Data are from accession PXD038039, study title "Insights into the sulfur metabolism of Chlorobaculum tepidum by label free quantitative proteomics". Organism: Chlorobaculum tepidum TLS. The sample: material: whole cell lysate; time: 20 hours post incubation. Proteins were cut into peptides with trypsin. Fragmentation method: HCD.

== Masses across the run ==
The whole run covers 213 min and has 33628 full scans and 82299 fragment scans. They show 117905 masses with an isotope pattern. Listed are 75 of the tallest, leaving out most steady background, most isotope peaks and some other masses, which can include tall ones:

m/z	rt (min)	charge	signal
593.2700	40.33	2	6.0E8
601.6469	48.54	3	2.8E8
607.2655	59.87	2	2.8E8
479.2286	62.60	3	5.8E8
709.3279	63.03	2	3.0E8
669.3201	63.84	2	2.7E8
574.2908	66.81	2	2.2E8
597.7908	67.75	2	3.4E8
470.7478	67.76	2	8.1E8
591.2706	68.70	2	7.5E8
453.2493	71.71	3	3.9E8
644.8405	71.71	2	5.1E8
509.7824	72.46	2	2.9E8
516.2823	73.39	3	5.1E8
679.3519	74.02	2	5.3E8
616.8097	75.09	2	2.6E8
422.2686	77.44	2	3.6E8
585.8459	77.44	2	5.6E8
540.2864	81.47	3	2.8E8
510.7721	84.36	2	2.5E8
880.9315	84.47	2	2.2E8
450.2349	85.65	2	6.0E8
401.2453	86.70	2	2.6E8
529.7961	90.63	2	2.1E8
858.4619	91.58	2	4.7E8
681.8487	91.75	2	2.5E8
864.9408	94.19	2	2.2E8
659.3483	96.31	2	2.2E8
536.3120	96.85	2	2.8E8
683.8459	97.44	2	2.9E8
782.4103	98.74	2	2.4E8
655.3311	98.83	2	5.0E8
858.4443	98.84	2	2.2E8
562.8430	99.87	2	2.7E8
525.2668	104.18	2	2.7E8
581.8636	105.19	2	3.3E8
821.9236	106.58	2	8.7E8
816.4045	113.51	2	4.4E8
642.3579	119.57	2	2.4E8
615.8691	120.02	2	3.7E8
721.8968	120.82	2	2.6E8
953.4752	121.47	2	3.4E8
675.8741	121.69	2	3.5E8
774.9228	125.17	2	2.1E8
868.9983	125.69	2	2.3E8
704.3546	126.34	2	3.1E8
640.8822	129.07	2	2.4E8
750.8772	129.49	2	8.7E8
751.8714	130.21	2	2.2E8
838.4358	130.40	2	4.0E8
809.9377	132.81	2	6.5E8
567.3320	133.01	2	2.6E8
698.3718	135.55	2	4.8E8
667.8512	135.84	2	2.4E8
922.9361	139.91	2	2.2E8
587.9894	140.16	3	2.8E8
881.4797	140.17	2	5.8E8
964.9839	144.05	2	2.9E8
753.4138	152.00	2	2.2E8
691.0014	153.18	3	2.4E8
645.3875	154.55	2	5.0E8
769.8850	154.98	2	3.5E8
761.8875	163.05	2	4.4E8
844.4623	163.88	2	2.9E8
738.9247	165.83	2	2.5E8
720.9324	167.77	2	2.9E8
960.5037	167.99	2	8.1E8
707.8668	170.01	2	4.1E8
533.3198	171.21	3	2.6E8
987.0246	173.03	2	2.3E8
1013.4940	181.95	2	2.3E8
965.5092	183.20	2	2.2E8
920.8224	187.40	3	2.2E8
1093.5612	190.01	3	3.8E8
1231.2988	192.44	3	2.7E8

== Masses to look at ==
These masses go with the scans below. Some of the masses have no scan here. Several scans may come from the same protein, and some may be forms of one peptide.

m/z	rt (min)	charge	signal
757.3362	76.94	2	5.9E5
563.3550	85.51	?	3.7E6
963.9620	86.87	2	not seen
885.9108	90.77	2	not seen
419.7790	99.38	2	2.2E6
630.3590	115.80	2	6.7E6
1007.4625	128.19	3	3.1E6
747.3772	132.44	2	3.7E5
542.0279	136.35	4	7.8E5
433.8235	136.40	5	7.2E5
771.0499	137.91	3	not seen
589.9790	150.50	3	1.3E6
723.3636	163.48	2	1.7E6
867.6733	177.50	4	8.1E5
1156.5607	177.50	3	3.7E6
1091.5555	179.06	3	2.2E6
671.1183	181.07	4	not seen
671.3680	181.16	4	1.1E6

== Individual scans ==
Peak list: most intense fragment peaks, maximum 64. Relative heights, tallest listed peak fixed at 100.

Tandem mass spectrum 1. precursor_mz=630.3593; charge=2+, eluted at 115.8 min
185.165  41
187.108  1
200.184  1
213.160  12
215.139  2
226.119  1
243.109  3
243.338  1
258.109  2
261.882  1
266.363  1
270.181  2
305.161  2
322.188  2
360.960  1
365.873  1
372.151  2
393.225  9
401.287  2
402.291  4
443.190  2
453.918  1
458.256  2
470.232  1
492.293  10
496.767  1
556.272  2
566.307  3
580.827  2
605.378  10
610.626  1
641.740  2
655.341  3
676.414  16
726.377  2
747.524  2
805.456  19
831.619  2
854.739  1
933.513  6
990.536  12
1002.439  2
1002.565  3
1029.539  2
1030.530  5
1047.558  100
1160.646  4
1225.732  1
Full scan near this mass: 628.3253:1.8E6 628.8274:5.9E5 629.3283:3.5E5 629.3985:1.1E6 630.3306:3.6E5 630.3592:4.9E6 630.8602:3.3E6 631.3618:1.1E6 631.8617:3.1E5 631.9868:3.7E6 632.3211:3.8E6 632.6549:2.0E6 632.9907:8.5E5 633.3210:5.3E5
Leading candidate: VIGGQEALVAFR (almost certain)
From: Alpha-amylase family protein (CT0340, Q8KFI6)
Fragment ions: 185.17 a_2 | 213.16 b_2 | 243.11 internal-GGQ | 258.11 internal-QE | 270.18 b_3 | 305.16 y_2-NH3 | 322.19 y_2 | 372.15 internal-GGQE | 393.23 y_3 | 458.26 y_8-H2O++ | 492.29 y_4 | 580.83 y_11++ | 605.38 y_5 | 655.34 b_7 | 676.41 y_6 | 805.46 y_7 | 933.51 y_8 | 990.54 y_9 | 1029.54 y_10-H2O | 1030.53 y_10-NH3 | 1047.56 y_10 | 1160.65 y_11

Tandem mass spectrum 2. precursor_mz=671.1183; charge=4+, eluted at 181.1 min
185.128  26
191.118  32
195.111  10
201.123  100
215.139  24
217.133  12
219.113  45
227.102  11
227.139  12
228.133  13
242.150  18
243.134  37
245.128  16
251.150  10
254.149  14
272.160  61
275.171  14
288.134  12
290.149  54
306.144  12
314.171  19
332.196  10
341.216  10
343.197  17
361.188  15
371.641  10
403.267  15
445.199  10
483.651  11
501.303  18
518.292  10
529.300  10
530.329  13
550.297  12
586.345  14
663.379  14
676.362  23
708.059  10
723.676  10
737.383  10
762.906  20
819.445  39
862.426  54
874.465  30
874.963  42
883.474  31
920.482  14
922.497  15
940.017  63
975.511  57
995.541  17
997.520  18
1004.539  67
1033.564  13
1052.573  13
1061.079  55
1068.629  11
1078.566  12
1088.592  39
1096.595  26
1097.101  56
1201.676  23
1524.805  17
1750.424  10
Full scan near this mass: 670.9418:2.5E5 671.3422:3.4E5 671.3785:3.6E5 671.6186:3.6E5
Leading candidate: SLAAFALELQLGEHLIIGESADKQK (almost certain)
From: Ribonuclease 3 (rnc, Q8KAN7)
Fragment ions: 185.13 internal-LA | 191.12 internal-AF-CO | 201.12 b_2 | 215.14 internal-LE-CO | 219.11 internal-AF | 242.15 internal-LQ | 243.13 internal-LE | 251.15 internal-HL | 254.15 b_3-H2O | 272.16 b_3 | 275.17 y_2 | 290.15 internal-AAF | 314.17 internal-ALE | 332.20 internal-FAL | 343.20 b_4 | 361.19 internal-AAFA | 403.27 y_3 | 518.29 y_4 | 676.36 y_6 | 762.91 y_14++ | 819.45 y_15++ | 862.43 y_8 | 874.47 y_16-H2O++ | 874.96 y_16-NH3++ | 883.47 y_16++ | 940.02 y_17++ | 975.51 y_9 | 995.54 y_18-H2O++ | 1004.54 y_18++ | 1052.57 y_19-NH3++ | 1061.08 y_19++ | 1088.59 y_10 | 1096.60 y_20++ | 1097.10 y_20++ iso1 | 1201.68 y_11 | 1524.81 y_14

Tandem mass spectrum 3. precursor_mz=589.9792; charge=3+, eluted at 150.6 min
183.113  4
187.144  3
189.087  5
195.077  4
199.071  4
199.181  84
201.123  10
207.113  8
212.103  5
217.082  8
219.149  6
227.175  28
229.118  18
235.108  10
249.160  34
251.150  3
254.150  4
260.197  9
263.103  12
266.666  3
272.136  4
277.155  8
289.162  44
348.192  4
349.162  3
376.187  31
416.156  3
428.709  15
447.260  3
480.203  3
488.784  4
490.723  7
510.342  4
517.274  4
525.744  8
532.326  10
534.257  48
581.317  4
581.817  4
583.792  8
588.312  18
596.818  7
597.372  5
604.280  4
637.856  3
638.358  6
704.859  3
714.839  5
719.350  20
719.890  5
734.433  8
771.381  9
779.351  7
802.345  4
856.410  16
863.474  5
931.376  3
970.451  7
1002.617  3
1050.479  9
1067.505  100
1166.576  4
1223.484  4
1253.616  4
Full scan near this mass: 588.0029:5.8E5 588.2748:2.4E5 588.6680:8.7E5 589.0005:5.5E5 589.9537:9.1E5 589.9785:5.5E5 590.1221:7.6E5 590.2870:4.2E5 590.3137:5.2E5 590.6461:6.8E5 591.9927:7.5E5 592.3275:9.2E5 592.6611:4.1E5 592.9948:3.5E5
Leading candidate: LILDFVPNHMALDNR (almost certain)
From: Alpha-amylase family protein (CT0340, Q8KFI6)
Fragment ions: 199.18 a_2 | 201.12 internal-LD-CO | 212.10 internal-PN | 227.18 b_2 | 229.12 internal-LD | 235.11 internal-DF-CO | 263.10 internal-DF | 272.14 y_2-NH3 | 289.16 y_2 | 349.16 internal-PNH | 376.19 internal-LDF | 428.71 y_7++ | 480.20 internal-PNHM | 517.27 y_4 | 525.74 y_9-NH3++ | 534.26 y_9++ | 583.79 y_10++ | 588.31 y_5 | 714.84 y_12++ | 719.35 y_6 | 771.38 y_13++ | 856.41 y_7 | 970.45 y_8 | 1050.48 y_9-NH3 | 1067.51 y_9 | 1166.58 y_10
Further peaks fit a co-eluting peptide: LYATVYHDDEESFKLWQSETDIEHSHILK, 6+, precursor 589.79. Ions: 260.20 y_2 | 277.16 b_2 | 348.19 b_3 | 510.34 y_4 | 597.37 y_5 | 734.43 y_6 | 863.47 y_7

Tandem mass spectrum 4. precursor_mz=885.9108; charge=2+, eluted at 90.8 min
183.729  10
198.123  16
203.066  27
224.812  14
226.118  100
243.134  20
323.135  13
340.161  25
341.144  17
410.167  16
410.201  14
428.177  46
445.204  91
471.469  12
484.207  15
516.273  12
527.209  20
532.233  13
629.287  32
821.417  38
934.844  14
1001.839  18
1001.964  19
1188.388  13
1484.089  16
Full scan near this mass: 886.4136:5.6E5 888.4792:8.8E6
Leading candidate: LESGDLGNLNEPSPQNS (highly likely)
From: Ribonuclease 3 (rnc, Q8KAN7)
Fragment ions: 203.07 y_2-NH3 | 243.13 b_2 | 323.14 internal-NEP-H2O | 340.16 internal-PQN | 341.14 internal-NEP | 410.20 internal-PSPQ | 428.18 y_4-NH3 | 445.20 y_4 | 484.21 b_5-H2O | 532.23 y_5 | 629.29 y_6

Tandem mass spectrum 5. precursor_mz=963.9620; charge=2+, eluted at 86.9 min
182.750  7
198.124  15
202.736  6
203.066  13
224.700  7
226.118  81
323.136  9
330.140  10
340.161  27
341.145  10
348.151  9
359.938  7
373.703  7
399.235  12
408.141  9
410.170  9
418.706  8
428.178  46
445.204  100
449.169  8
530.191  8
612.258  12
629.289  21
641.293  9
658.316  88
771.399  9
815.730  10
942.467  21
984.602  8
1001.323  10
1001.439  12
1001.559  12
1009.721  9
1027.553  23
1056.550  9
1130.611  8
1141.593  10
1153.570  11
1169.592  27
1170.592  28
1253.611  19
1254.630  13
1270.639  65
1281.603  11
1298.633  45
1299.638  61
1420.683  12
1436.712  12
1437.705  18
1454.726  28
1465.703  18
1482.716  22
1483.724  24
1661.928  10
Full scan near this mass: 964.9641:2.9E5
Against scan 4, this peptide measures about 156.10 Da heavier. Recurring here: scan 4's y_4 and y_6. Shifted by that mass: that scan's b_2 to 399.24 (b_3 here).
Leading candidate: RLESGDLGNLNEPSPQNS (highly likely)
From: Ribonuclease 3 (rnc, Q8KAN7)
Fragment ions: 198.12 internal-PQ-CO | 203.07 y_2-NH3 | 226.12 internal-PQ | 323.14 internal-NEP-H2O | 330.14 y_3-H2O | 340.16 internal-PQN | 341.15 internal-NEP | 348.15 y_3 | 399.24 b_3 | 428.18 y_4-NH3 | 445.20 y_4 | 612.26 y_6-NH3 | 629.29 y_6 | 641.29 b_6-NH3 | 658.32 b_6 | 771.40 b_7 | 942.47 b_9 | 1141.59 a_11 | 1169.59 b_11 | 1170.59 b_11 iso1 | 1270.64 a_12 | 1281.60 b_12-NH3 | 1298.63 b_12 | 1299.64 b_12 iso1 | 1454.73 a_14 | 1465.70 b_14-NH3 | 1482.72 b_14 | 1483.72 b_14 iso1

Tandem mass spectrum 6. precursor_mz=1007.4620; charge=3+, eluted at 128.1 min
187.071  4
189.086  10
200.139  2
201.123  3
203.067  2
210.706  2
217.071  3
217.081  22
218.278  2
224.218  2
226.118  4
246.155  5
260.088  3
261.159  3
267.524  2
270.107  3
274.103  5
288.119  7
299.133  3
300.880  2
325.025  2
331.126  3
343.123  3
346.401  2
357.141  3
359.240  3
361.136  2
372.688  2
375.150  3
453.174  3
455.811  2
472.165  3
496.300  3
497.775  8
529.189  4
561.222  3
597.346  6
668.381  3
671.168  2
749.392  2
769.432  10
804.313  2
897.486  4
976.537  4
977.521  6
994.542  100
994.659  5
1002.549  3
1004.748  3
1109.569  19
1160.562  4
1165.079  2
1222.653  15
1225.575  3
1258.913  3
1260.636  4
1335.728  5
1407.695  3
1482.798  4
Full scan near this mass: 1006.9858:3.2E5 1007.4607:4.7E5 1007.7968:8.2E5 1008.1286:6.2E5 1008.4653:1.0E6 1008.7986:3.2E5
Leading candidate: SEASDGAGETSDASSADFLLDPQTATHLAR (almost certain)
From: Ribonuclease 3 (rnc, Q8KAN7)
Fragment ions: 187.07 internal-GE | 189.09 a_2 | 203.07 internal-SD | 217.08 b_2 | 226.12 internal-PQ | 246.16 y_2 | 260.09 internal-SDG | 261.16 internal-FL | 270.11 b_3-H2O | 274.10 internal-ASD | 288.12 b_3 | 331.13 internal-ASDG | 357.14 b_4-H2O | 359.24 y_3 | 361.14 internal-SDAS | 375.15 b_4 | 472.17 b_5-H2O | 496.30 y_4 | 497.78 y_9++ | 529.19 b_6-H2O | 597.35 y_5 | 668.38 y_6 | 769.43 y_7 | 897.49 y_8 | 976.54 y_9-H2O | 977.52 y_9-NH3 | 994.54 y_9 | 1109.57 y_10 | 1222.65 y_11 | 1335.73 y_12 | 1482.80 y_13

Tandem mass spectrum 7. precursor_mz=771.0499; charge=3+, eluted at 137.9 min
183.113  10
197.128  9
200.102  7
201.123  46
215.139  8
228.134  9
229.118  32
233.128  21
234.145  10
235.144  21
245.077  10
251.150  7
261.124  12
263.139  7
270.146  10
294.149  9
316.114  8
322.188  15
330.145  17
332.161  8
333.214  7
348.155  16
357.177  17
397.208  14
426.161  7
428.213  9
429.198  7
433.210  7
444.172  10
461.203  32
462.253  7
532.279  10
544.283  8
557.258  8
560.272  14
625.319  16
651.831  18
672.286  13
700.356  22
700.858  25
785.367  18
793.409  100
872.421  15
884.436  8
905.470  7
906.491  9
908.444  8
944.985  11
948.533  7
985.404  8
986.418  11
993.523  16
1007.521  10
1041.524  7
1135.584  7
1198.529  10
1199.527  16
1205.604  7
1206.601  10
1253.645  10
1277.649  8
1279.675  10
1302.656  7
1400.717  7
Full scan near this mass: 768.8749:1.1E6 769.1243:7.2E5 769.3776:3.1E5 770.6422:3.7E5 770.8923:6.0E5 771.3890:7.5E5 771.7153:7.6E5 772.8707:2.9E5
Leading candidate: DLQAEDIVSSPYSIPAYEVSK (almost certain)
From: Alpha-amylase family protein (CT0340, Q8KFI6)
Fragment ions: 201.12 a_2 | 229.12 b_2 | 234.15 y_2 | 316.11 internal-AED | 330.15 internal-SPY-H2O | 332.16 internal-PAY | 333.21 y_3 | 348.16 internal-SPY | 357.18 b_3 | 397.21 y_7++ | 428.21 b_4 | 429.20 internal-AEDI | 444.17 internal-QAED | 461.20 internal-PAYE | 462.25 y_4 | 557.26 b_5 | 560.27 internal-PAYEV | 625.32 y_5 | 672.29 b_6 | 785.37 b_7 | 793.41 y_7 | 884.44 b_8 | 906.49 y_8 | 993.52 y_9 | 1253.65 y_11

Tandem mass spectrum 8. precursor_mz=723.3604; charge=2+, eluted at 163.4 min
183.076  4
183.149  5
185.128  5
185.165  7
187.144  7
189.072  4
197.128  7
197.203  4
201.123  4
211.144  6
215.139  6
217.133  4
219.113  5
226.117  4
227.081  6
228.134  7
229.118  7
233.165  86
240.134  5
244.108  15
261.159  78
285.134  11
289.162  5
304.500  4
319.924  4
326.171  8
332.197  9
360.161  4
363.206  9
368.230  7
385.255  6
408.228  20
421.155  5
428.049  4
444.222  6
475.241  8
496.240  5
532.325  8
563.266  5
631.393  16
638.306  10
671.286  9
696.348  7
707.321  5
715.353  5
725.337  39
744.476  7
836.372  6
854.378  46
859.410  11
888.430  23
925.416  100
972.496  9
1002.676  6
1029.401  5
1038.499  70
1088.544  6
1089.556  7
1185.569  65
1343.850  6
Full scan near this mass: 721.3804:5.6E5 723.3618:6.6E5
Leading candidate: FLFLAESYWNR (highly likely)
From: Alpha-amylase family protein (CT0340, Q8KFI6)
Fragment ions: 185.13 internal-LA | 233.17 a_2 | 261.16 b_2 | 289.16 y_2 | 332.20 internal-FLA | 408.23 b_3 | 475.24 y_3 | 638.31 y_4 | 707.32 y_5-H2O | 725.34 y_5 | 836.37 y_6-H2O | 854.38 y_6 | 925.42 y_7 | 1038.50 y_8 | 1185.57 y_9

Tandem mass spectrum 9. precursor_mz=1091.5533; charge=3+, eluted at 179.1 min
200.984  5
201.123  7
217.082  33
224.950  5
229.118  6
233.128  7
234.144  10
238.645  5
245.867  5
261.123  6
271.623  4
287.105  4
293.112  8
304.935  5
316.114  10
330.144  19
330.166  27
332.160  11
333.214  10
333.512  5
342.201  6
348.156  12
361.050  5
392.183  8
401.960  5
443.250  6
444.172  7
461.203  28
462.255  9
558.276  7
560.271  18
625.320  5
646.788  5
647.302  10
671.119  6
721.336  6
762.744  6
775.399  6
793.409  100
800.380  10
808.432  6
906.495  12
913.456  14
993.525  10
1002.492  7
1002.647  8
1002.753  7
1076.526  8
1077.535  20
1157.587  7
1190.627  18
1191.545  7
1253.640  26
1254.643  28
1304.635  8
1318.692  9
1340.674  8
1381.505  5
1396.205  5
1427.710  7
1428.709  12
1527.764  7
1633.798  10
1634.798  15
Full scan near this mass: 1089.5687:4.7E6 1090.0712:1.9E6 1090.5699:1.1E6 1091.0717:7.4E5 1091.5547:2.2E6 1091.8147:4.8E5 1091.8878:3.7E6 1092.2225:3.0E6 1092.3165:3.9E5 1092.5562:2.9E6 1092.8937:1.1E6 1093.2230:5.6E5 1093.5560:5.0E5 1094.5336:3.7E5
Relative to scan 7, the neutral mass is about 961.51 Da heavier. The peaks in common include scan 7's y_2, y_3, y_4, y_5, y_7, y_8, y_9 and y_11. Shifted by that mass: that scan's b_2 to 1190.63 (b_10 here), b_3 to 1318.69 (b_11 here), b_6 to 1633.80 (b_14 here).
Leading candidate: SELLDYLKDLQAEDIVSSPYSIPAYEVSK (almost certain)
From: Alpha-amylase family protein (CT0340, Q8KFI6)
Fragment ions: 201.12 internal-SI | 217.08 b_2 | 229.12 internal-LD | 233.13 internal-PY-CO | 234.14 y_2 | 261.12 internal-PY | 293.11 internal-YE | 316.11 internal-AED | 330.14 internal-SPY-H2O | 330.17 b_3 | 332.16 internal-PAY | 333.21 y_3 | 342.20 internal-LLD | 348.16 internal-SPY | 392.18 internal-LDY | 443.25 b_4 | 444.17 internal-QAED | 461.20 internal-PAYE | 462.26 y_4 | 558.28 b_5 | 560.27 internal-PAYEV | 625.32 y_5 | 647.30 internal-PAYEVS | 721.34 b_6 | 775.40 y_7-H2O | 793.41 y_7 | 906.50 y_8 | 993.53 y_9 | 1077.54 b_9 | 1190.63 b_10 | 1253.64 y_11 | 1254.64 y_11 iso1 | 1318.69 b_11 | 1340.67 y_12 | 1427.71 y_13 | 1633.80 b_14 | 1634.80 b_14 iso1

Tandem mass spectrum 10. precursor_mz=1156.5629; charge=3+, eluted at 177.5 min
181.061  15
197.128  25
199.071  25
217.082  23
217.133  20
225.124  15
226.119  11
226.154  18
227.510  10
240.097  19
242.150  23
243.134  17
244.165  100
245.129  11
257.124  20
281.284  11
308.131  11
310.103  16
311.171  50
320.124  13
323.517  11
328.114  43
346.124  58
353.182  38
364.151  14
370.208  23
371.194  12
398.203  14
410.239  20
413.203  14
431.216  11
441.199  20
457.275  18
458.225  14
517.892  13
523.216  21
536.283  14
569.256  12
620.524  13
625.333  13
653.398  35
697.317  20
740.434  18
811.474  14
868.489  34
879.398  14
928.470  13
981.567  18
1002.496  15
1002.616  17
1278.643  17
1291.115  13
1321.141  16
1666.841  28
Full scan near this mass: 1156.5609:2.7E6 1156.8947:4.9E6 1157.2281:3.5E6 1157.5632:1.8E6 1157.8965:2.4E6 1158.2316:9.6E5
Leading candidate: ESELQQLGFDFTYDKPFYDYLGASPVNVPK (highly likely)
From: Alpha-amylase family protein (CT0340, Q8KFI6)
Fragment ions: 197.13 internal-PV | 199.07 b_2-H2O | 217.08 b_2 | 217.13 internal-PF-CO | 225.12 internal-EL-H2O | 226.15 y_2-H2O | 242.15 internal-LQ | 243.13 internal-EL | 244.17 y_2 | 245.13 internal-PF | 257.12 internal-QQ | 311.17 internal-PVN | 320.12 internal-GFD | 328.11 b_3-H2O | 346.12 b_3 | 353.18 internal-ELQ-H2O | 364.15 internal-DFT | 370.21 internal-LQQ | 371.19 internal-ELQ | 398.20 internal-SPVN | 410.24 internal-PVNV | 441.20 b_4-H2O | 457.28 y_4 | 458.23 internal-SELQ | 523.22 internal-PFYD | 536.28 internal-KPFY | 569.26 b_5-H2O | 653.40 y_6 | 697.32 b_6-H2O | 740.43 y_7 | 811.47 y_8 | 868.49 y_9 | 981.57 y_10 | 1666.84 y_15

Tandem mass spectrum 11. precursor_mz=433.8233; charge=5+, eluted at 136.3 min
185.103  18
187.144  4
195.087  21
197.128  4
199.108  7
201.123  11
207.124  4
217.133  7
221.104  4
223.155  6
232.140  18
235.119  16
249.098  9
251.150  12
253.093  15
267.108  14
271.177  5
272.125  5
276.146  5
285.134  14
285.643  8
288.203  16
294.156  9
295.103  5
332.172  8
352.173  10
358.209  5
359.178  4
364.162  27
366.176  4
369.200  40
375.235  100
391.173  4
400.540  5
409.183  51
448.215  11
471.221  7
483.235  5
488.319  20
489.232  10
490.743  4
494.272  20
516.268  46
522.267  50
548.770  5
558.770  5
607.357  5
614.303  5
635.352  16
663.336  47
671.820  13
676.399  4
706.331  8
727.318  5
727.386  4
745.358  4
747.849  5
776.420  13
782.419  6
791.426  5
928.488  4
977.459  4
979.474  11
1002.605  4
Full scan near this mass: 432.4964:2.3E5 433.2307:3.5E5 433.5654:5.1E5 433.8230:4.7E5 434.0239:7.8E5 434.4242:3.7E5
Leading candidate: FPEHPHELHLHDSTLSIR (highly likely)
From: Alpha-amylase family protein (CT0340, Q8KFI6)
Fragment ions: 217.13 a_2 | 271.18 y_2-NH3 | 288.20 y_2 | 358.21 y_3-NH3 | 364.16 internal-PEH | 366.18 internal-LHD | 375.24 y_3 | 488.32 y_4 | 614.30 internal-PHELH | 676.40 y_6 | 727.32 internal-PEHPHE | 727.39 internal-PHELHL | 745.36 b_12++ | 791.43 y_7 | 928.49 y_8
Further peaks fit a co-eluting peptide: HGVDILFFHGR, 3+, precursor 433.23. Ions: 195.09 b_2 | 232.14 y_2 | 294.16 b_3 | 369.20 y_3 | 409.18 b_4 | 516.27 y_4 | 522.27 b_5 | 635.35 b_6 | 663.34 y_5 | 776.42 y_6 | 782.42 b_7

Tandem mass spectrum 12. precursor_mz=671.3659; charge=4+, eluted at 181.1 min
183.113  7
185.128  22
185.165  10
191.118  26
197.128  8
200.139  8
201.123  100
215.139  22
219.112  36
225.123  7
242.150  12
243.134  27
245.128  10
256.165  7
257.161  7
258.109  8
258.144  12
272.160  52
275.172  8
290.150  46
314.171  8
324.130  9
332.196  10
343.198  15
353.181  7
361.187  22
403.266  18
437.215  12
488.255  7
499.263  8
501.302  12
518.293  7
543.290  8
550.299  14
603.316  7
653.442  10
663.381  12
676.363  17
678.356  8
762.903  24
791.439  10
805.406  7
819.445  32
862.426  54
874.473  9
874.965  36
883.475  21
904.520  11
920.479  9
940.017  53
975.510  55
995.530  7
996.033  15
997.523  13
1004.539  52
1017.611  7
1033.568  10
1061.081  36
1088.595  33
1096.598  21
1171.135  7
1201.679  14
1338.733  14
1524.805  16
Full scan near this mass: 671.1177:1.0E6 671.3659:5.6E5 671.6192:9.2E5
Leading candidate: SLAAFALELQLGEHLIIGESADKQK selected as M+1 (almost certain)
From: Ribonuclease 3 (rnc, Q8KAN7)
Fragment ions: 183.11 b_2-H2O | 185.13 internal-LA | 191.12 internal-AF-CO | 201.12 b_2 | 215.14 internal-LE-CO | 219.11 internal-AF | 225.12 internal-LE-H2O | 242.15 internal-LQ | 243.13 internal-LE | 256.17 internal-LAA | 257.16 y_2-H2O | 258.14 y_2-NH3 | 272.16 b_3 | 275.17 y_2 | 290.15 internal-AAF | 314.17 internal-ALE | 324.13 internal-GEH | 332.20 internal-FAL | 343.20 b_4 | 361.19 internal-AAFA | 403.27 y_3 | 437.22 internal-LGEH | 488.26 y_9++ | 518.29 y_4 | 543.29 b_6-H2O | 676.36 y_6 | 762.90 y_14++ | 805.41 y_7 | 819.45 y_15++ | 862.43 y_8 | 874.47 y_16-H2O++ | 874.97 y_16-NH3++ | 883.48 y_16++ | 940.02 y_17++ | 975.51 y_9 | 995.53 y_18-H2O++ | 996.03 y_18-NH3++ | 1004.54 y_18++ | 1061.08 y_19++ | 1088.60 y_10 | 1096.60 y_20++ | 1201.68 y_11 | 1338.73 y_12 | 1524.81 y_14

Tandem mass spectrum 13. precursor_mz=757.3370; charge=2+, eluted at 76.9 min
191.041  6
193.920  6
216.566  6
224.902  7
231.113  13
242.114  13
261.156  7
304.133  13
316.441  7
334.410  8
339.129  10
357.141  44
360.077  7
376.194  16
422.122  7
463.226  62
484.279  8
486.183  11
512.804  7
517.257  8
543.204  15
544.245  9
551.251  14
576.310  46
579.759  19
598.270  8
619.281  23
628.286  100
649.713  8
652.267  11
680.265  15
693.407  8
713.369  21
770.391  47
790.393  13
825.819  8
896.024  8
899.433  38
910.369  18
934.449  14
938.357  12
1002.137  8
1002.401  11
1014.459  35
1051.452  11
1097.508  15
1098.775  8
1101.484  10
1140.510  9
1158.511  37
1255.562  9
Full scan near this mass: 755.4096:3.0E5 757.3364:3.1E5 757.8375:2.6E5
Leading candidate: (-17.03)-QFPGSDEGHLSSNR (almost certain)
From: Ribonuclease 3 (rnc, Q8KAN7)
Fragment ions: 231.11 a_2 | 242.11 internal-PGS | 357.14 internal-PGSD | 376.19 y_3 | 463.23 y_4 | 486.18 internal-PGSDE | 543.20 internal-PGSDEG | 551.25 y_10++ | 576.31 y_5 | 579.76 y_11++ | 619.28 y_12-H2O++ | 628.29 y_12++ | 713.37 y_6 | 770.39 y_7 | 899.43 y_8 | 910.37 a_9 | 938.36 b_9 | 1014.46 y_9 | 1051.45 b_10 | 1101.48 y_10 | 1140.51 y_11-H2O | 1158.51 y_11 | 1255.56 y_12

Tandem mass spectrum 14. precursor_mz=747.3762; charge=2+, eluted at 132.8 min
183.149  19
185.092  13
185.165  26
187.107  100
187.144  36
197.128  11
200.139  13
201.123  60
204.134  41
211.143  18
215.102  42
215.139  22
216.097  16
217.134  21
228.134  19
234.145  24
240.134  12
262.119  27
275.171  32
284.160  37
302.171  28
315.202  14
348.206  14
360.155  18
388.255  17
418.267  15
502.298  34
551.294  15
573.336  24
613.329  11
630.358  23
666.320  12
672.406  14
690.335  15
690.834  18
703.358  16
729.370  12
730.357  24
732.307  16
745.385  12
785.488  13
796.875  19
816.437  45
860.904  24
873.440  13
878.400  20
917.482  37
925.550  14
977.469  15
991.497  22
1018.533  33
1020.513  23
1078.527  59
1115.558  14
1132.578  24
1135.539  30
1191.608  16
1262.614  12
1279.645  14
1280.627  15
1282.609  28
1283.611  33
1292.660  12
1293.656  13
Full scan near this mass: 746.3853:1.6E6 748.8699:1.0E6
Leading candidate: DVFNTTWQNLAGK (almost certain)
From: Alpha-amylase family protein (CT0340, Q8KFI6)
Fragment ions: 187.11 a_2 | 204.13 y_2 | 215.10 b_2 | 275.17 y_3 | 388.26 y_4 | 502.30 y_5 | 613.33 y_6-NH3 | 630.36 y_6 | 816.44 y_7 | 917.48 y_8 | 1018.53 y_9 | 1115.56 y_10-NH3 | 1132.58 y_10 | 1262.61 y_11-NH3 | 1279.65 y_11
Further peaks fit a co-eluting peptide: SLTLSSDIEEAISK, 2+, precursor 746.89. Ions: 201.12 b_2 | 234.15 y_2 | 302.17 b_3 | 418.27 y_4 | 991.50 y_9 | 1078.53 y_10 | 1191.61 y_11 | 1292.66 y_12

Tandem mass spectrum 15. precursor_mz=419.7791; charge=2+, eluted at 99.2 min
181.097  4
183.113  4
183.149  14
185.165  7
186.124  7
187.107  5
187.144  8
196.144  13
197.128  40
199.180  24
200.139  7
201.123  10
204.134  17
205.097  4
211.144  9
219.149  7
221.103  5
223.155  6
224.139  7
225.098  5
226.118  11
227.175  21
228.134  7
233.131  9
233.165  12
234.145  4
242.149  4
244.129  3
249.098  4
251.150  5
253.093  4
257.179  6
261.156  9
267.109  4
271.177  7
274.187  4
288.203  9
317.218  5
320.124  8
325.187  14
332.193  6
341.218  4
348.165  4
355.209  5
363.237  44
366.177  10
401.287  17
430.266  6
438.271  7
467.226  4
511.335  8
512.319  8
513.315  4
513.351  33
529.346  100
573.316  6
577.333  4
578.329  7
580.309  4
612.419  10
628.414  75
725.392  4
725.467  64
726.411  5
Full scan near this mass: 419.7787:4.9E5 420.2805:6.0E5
Leading candidate: IPVQLIR (almost certain)
From: Alpha-amylase family protein (CT0340, Q8KFI6)
Fragment ions: 183.15 a_2 | 197.13 internal-PV | 199.18 internal-LI-CO | 200.14 internal-VQ-CO | 211.14 b_2 | 227.18 internal-LI | 228.13 internal-VQ | 242.15 internal-QL | 271.18 y_2-NH3 | 288.20 y_2 | 325.19 internal-PVQ | 341.22 internal-VQL | 363.24 y_6++ | 401.29 y_3 | 438.27 b_4 | 511.34 y_4-H2O | 512.32 y_4-NH3 | 529.35 y_4 | 628.41 y_5 | 725.47 y_6

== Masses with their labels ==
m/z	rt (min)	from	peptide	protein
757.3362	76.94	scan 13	(-17.03)-QFPGSDEGHLSSNR	rnc
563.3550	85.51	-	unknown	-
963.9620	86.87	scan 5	RLESGDLGNLNEPSPQNS	rnc
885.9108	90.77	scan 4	LESGDLGNLNEPSPQNS	rnc
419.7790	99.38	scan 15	IPVQLIR	Alpha-amylase family protein (Q8KFI6)
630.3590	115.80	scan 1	VIGGQEALVAFR	Alpha-amylase family protein (Q8KFI6)
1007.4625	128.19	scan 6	SEASDGAGETSDASSADFLLDPQTATHLAR	rnc
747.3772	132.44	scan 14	DVFNTTWQNLAGK	Alpha-amylase family protein (Q8KFI6)
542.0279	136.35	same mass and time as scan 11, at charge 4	FPEHPHELHLHDSTLSIR	Alpha-amylase family protein (Q8KFI6)
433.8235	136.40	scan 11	FPEHPHELHLHDSTLSIR	Alpha-amylase family protein (Q8KFI6)
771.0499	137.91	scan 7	DLQAEDIVSSPYSIPAYEVSK	Alpha-amylase family protein (Q8KFI6)
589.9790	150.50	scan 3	LILDFVPNHMALDNR	Alpha-amylase family protein (Q8KFI6)
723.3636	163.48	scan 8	FLFLAESYWNR	Alpha-amylase family protein (Q8KFI6)
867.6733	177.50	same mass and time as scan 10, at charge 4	ESELQQLGFDFTYDKPFYDYLGASPVNVPK	Alpha-amylase family protein (Q8KFI6)
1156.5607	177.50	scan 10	ESELQQLGFDFTYDKPFYDYLGASPVNVPK	Alpha-amylase family protein (Q8KFI6)
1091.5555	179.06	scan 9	SELLDYLKDLQAEDIVSSPYSIPAYEVSK	Alpha-amylase family protein (Q8KFI6)
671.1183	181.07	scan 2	SLAAFALELQLGEHLIIGESADKQK	rnc
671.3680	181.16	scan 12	SLAAFALELQLGEHLIIGESADKQK selected as M+1	rnc

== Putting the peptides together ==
- Scans 1, 3, 7, 8, 9, 10, 11, 14 and 15: 9 peptides of Alpha-amylase family protein (CT0340, Q8KFI6). These scans cover residues 22-62, 72-86, 172-184, 204-244, 307-313 and 404-421 of its 435 residues.
- Scans 2, 4, 5, 6, 12 and 13: 5 peptides of Ribonuclease 3 (rnc, Q8KAN7). These scans cover residues 8-37, 93-106, 114-138 and 255-272 of its 272 residues.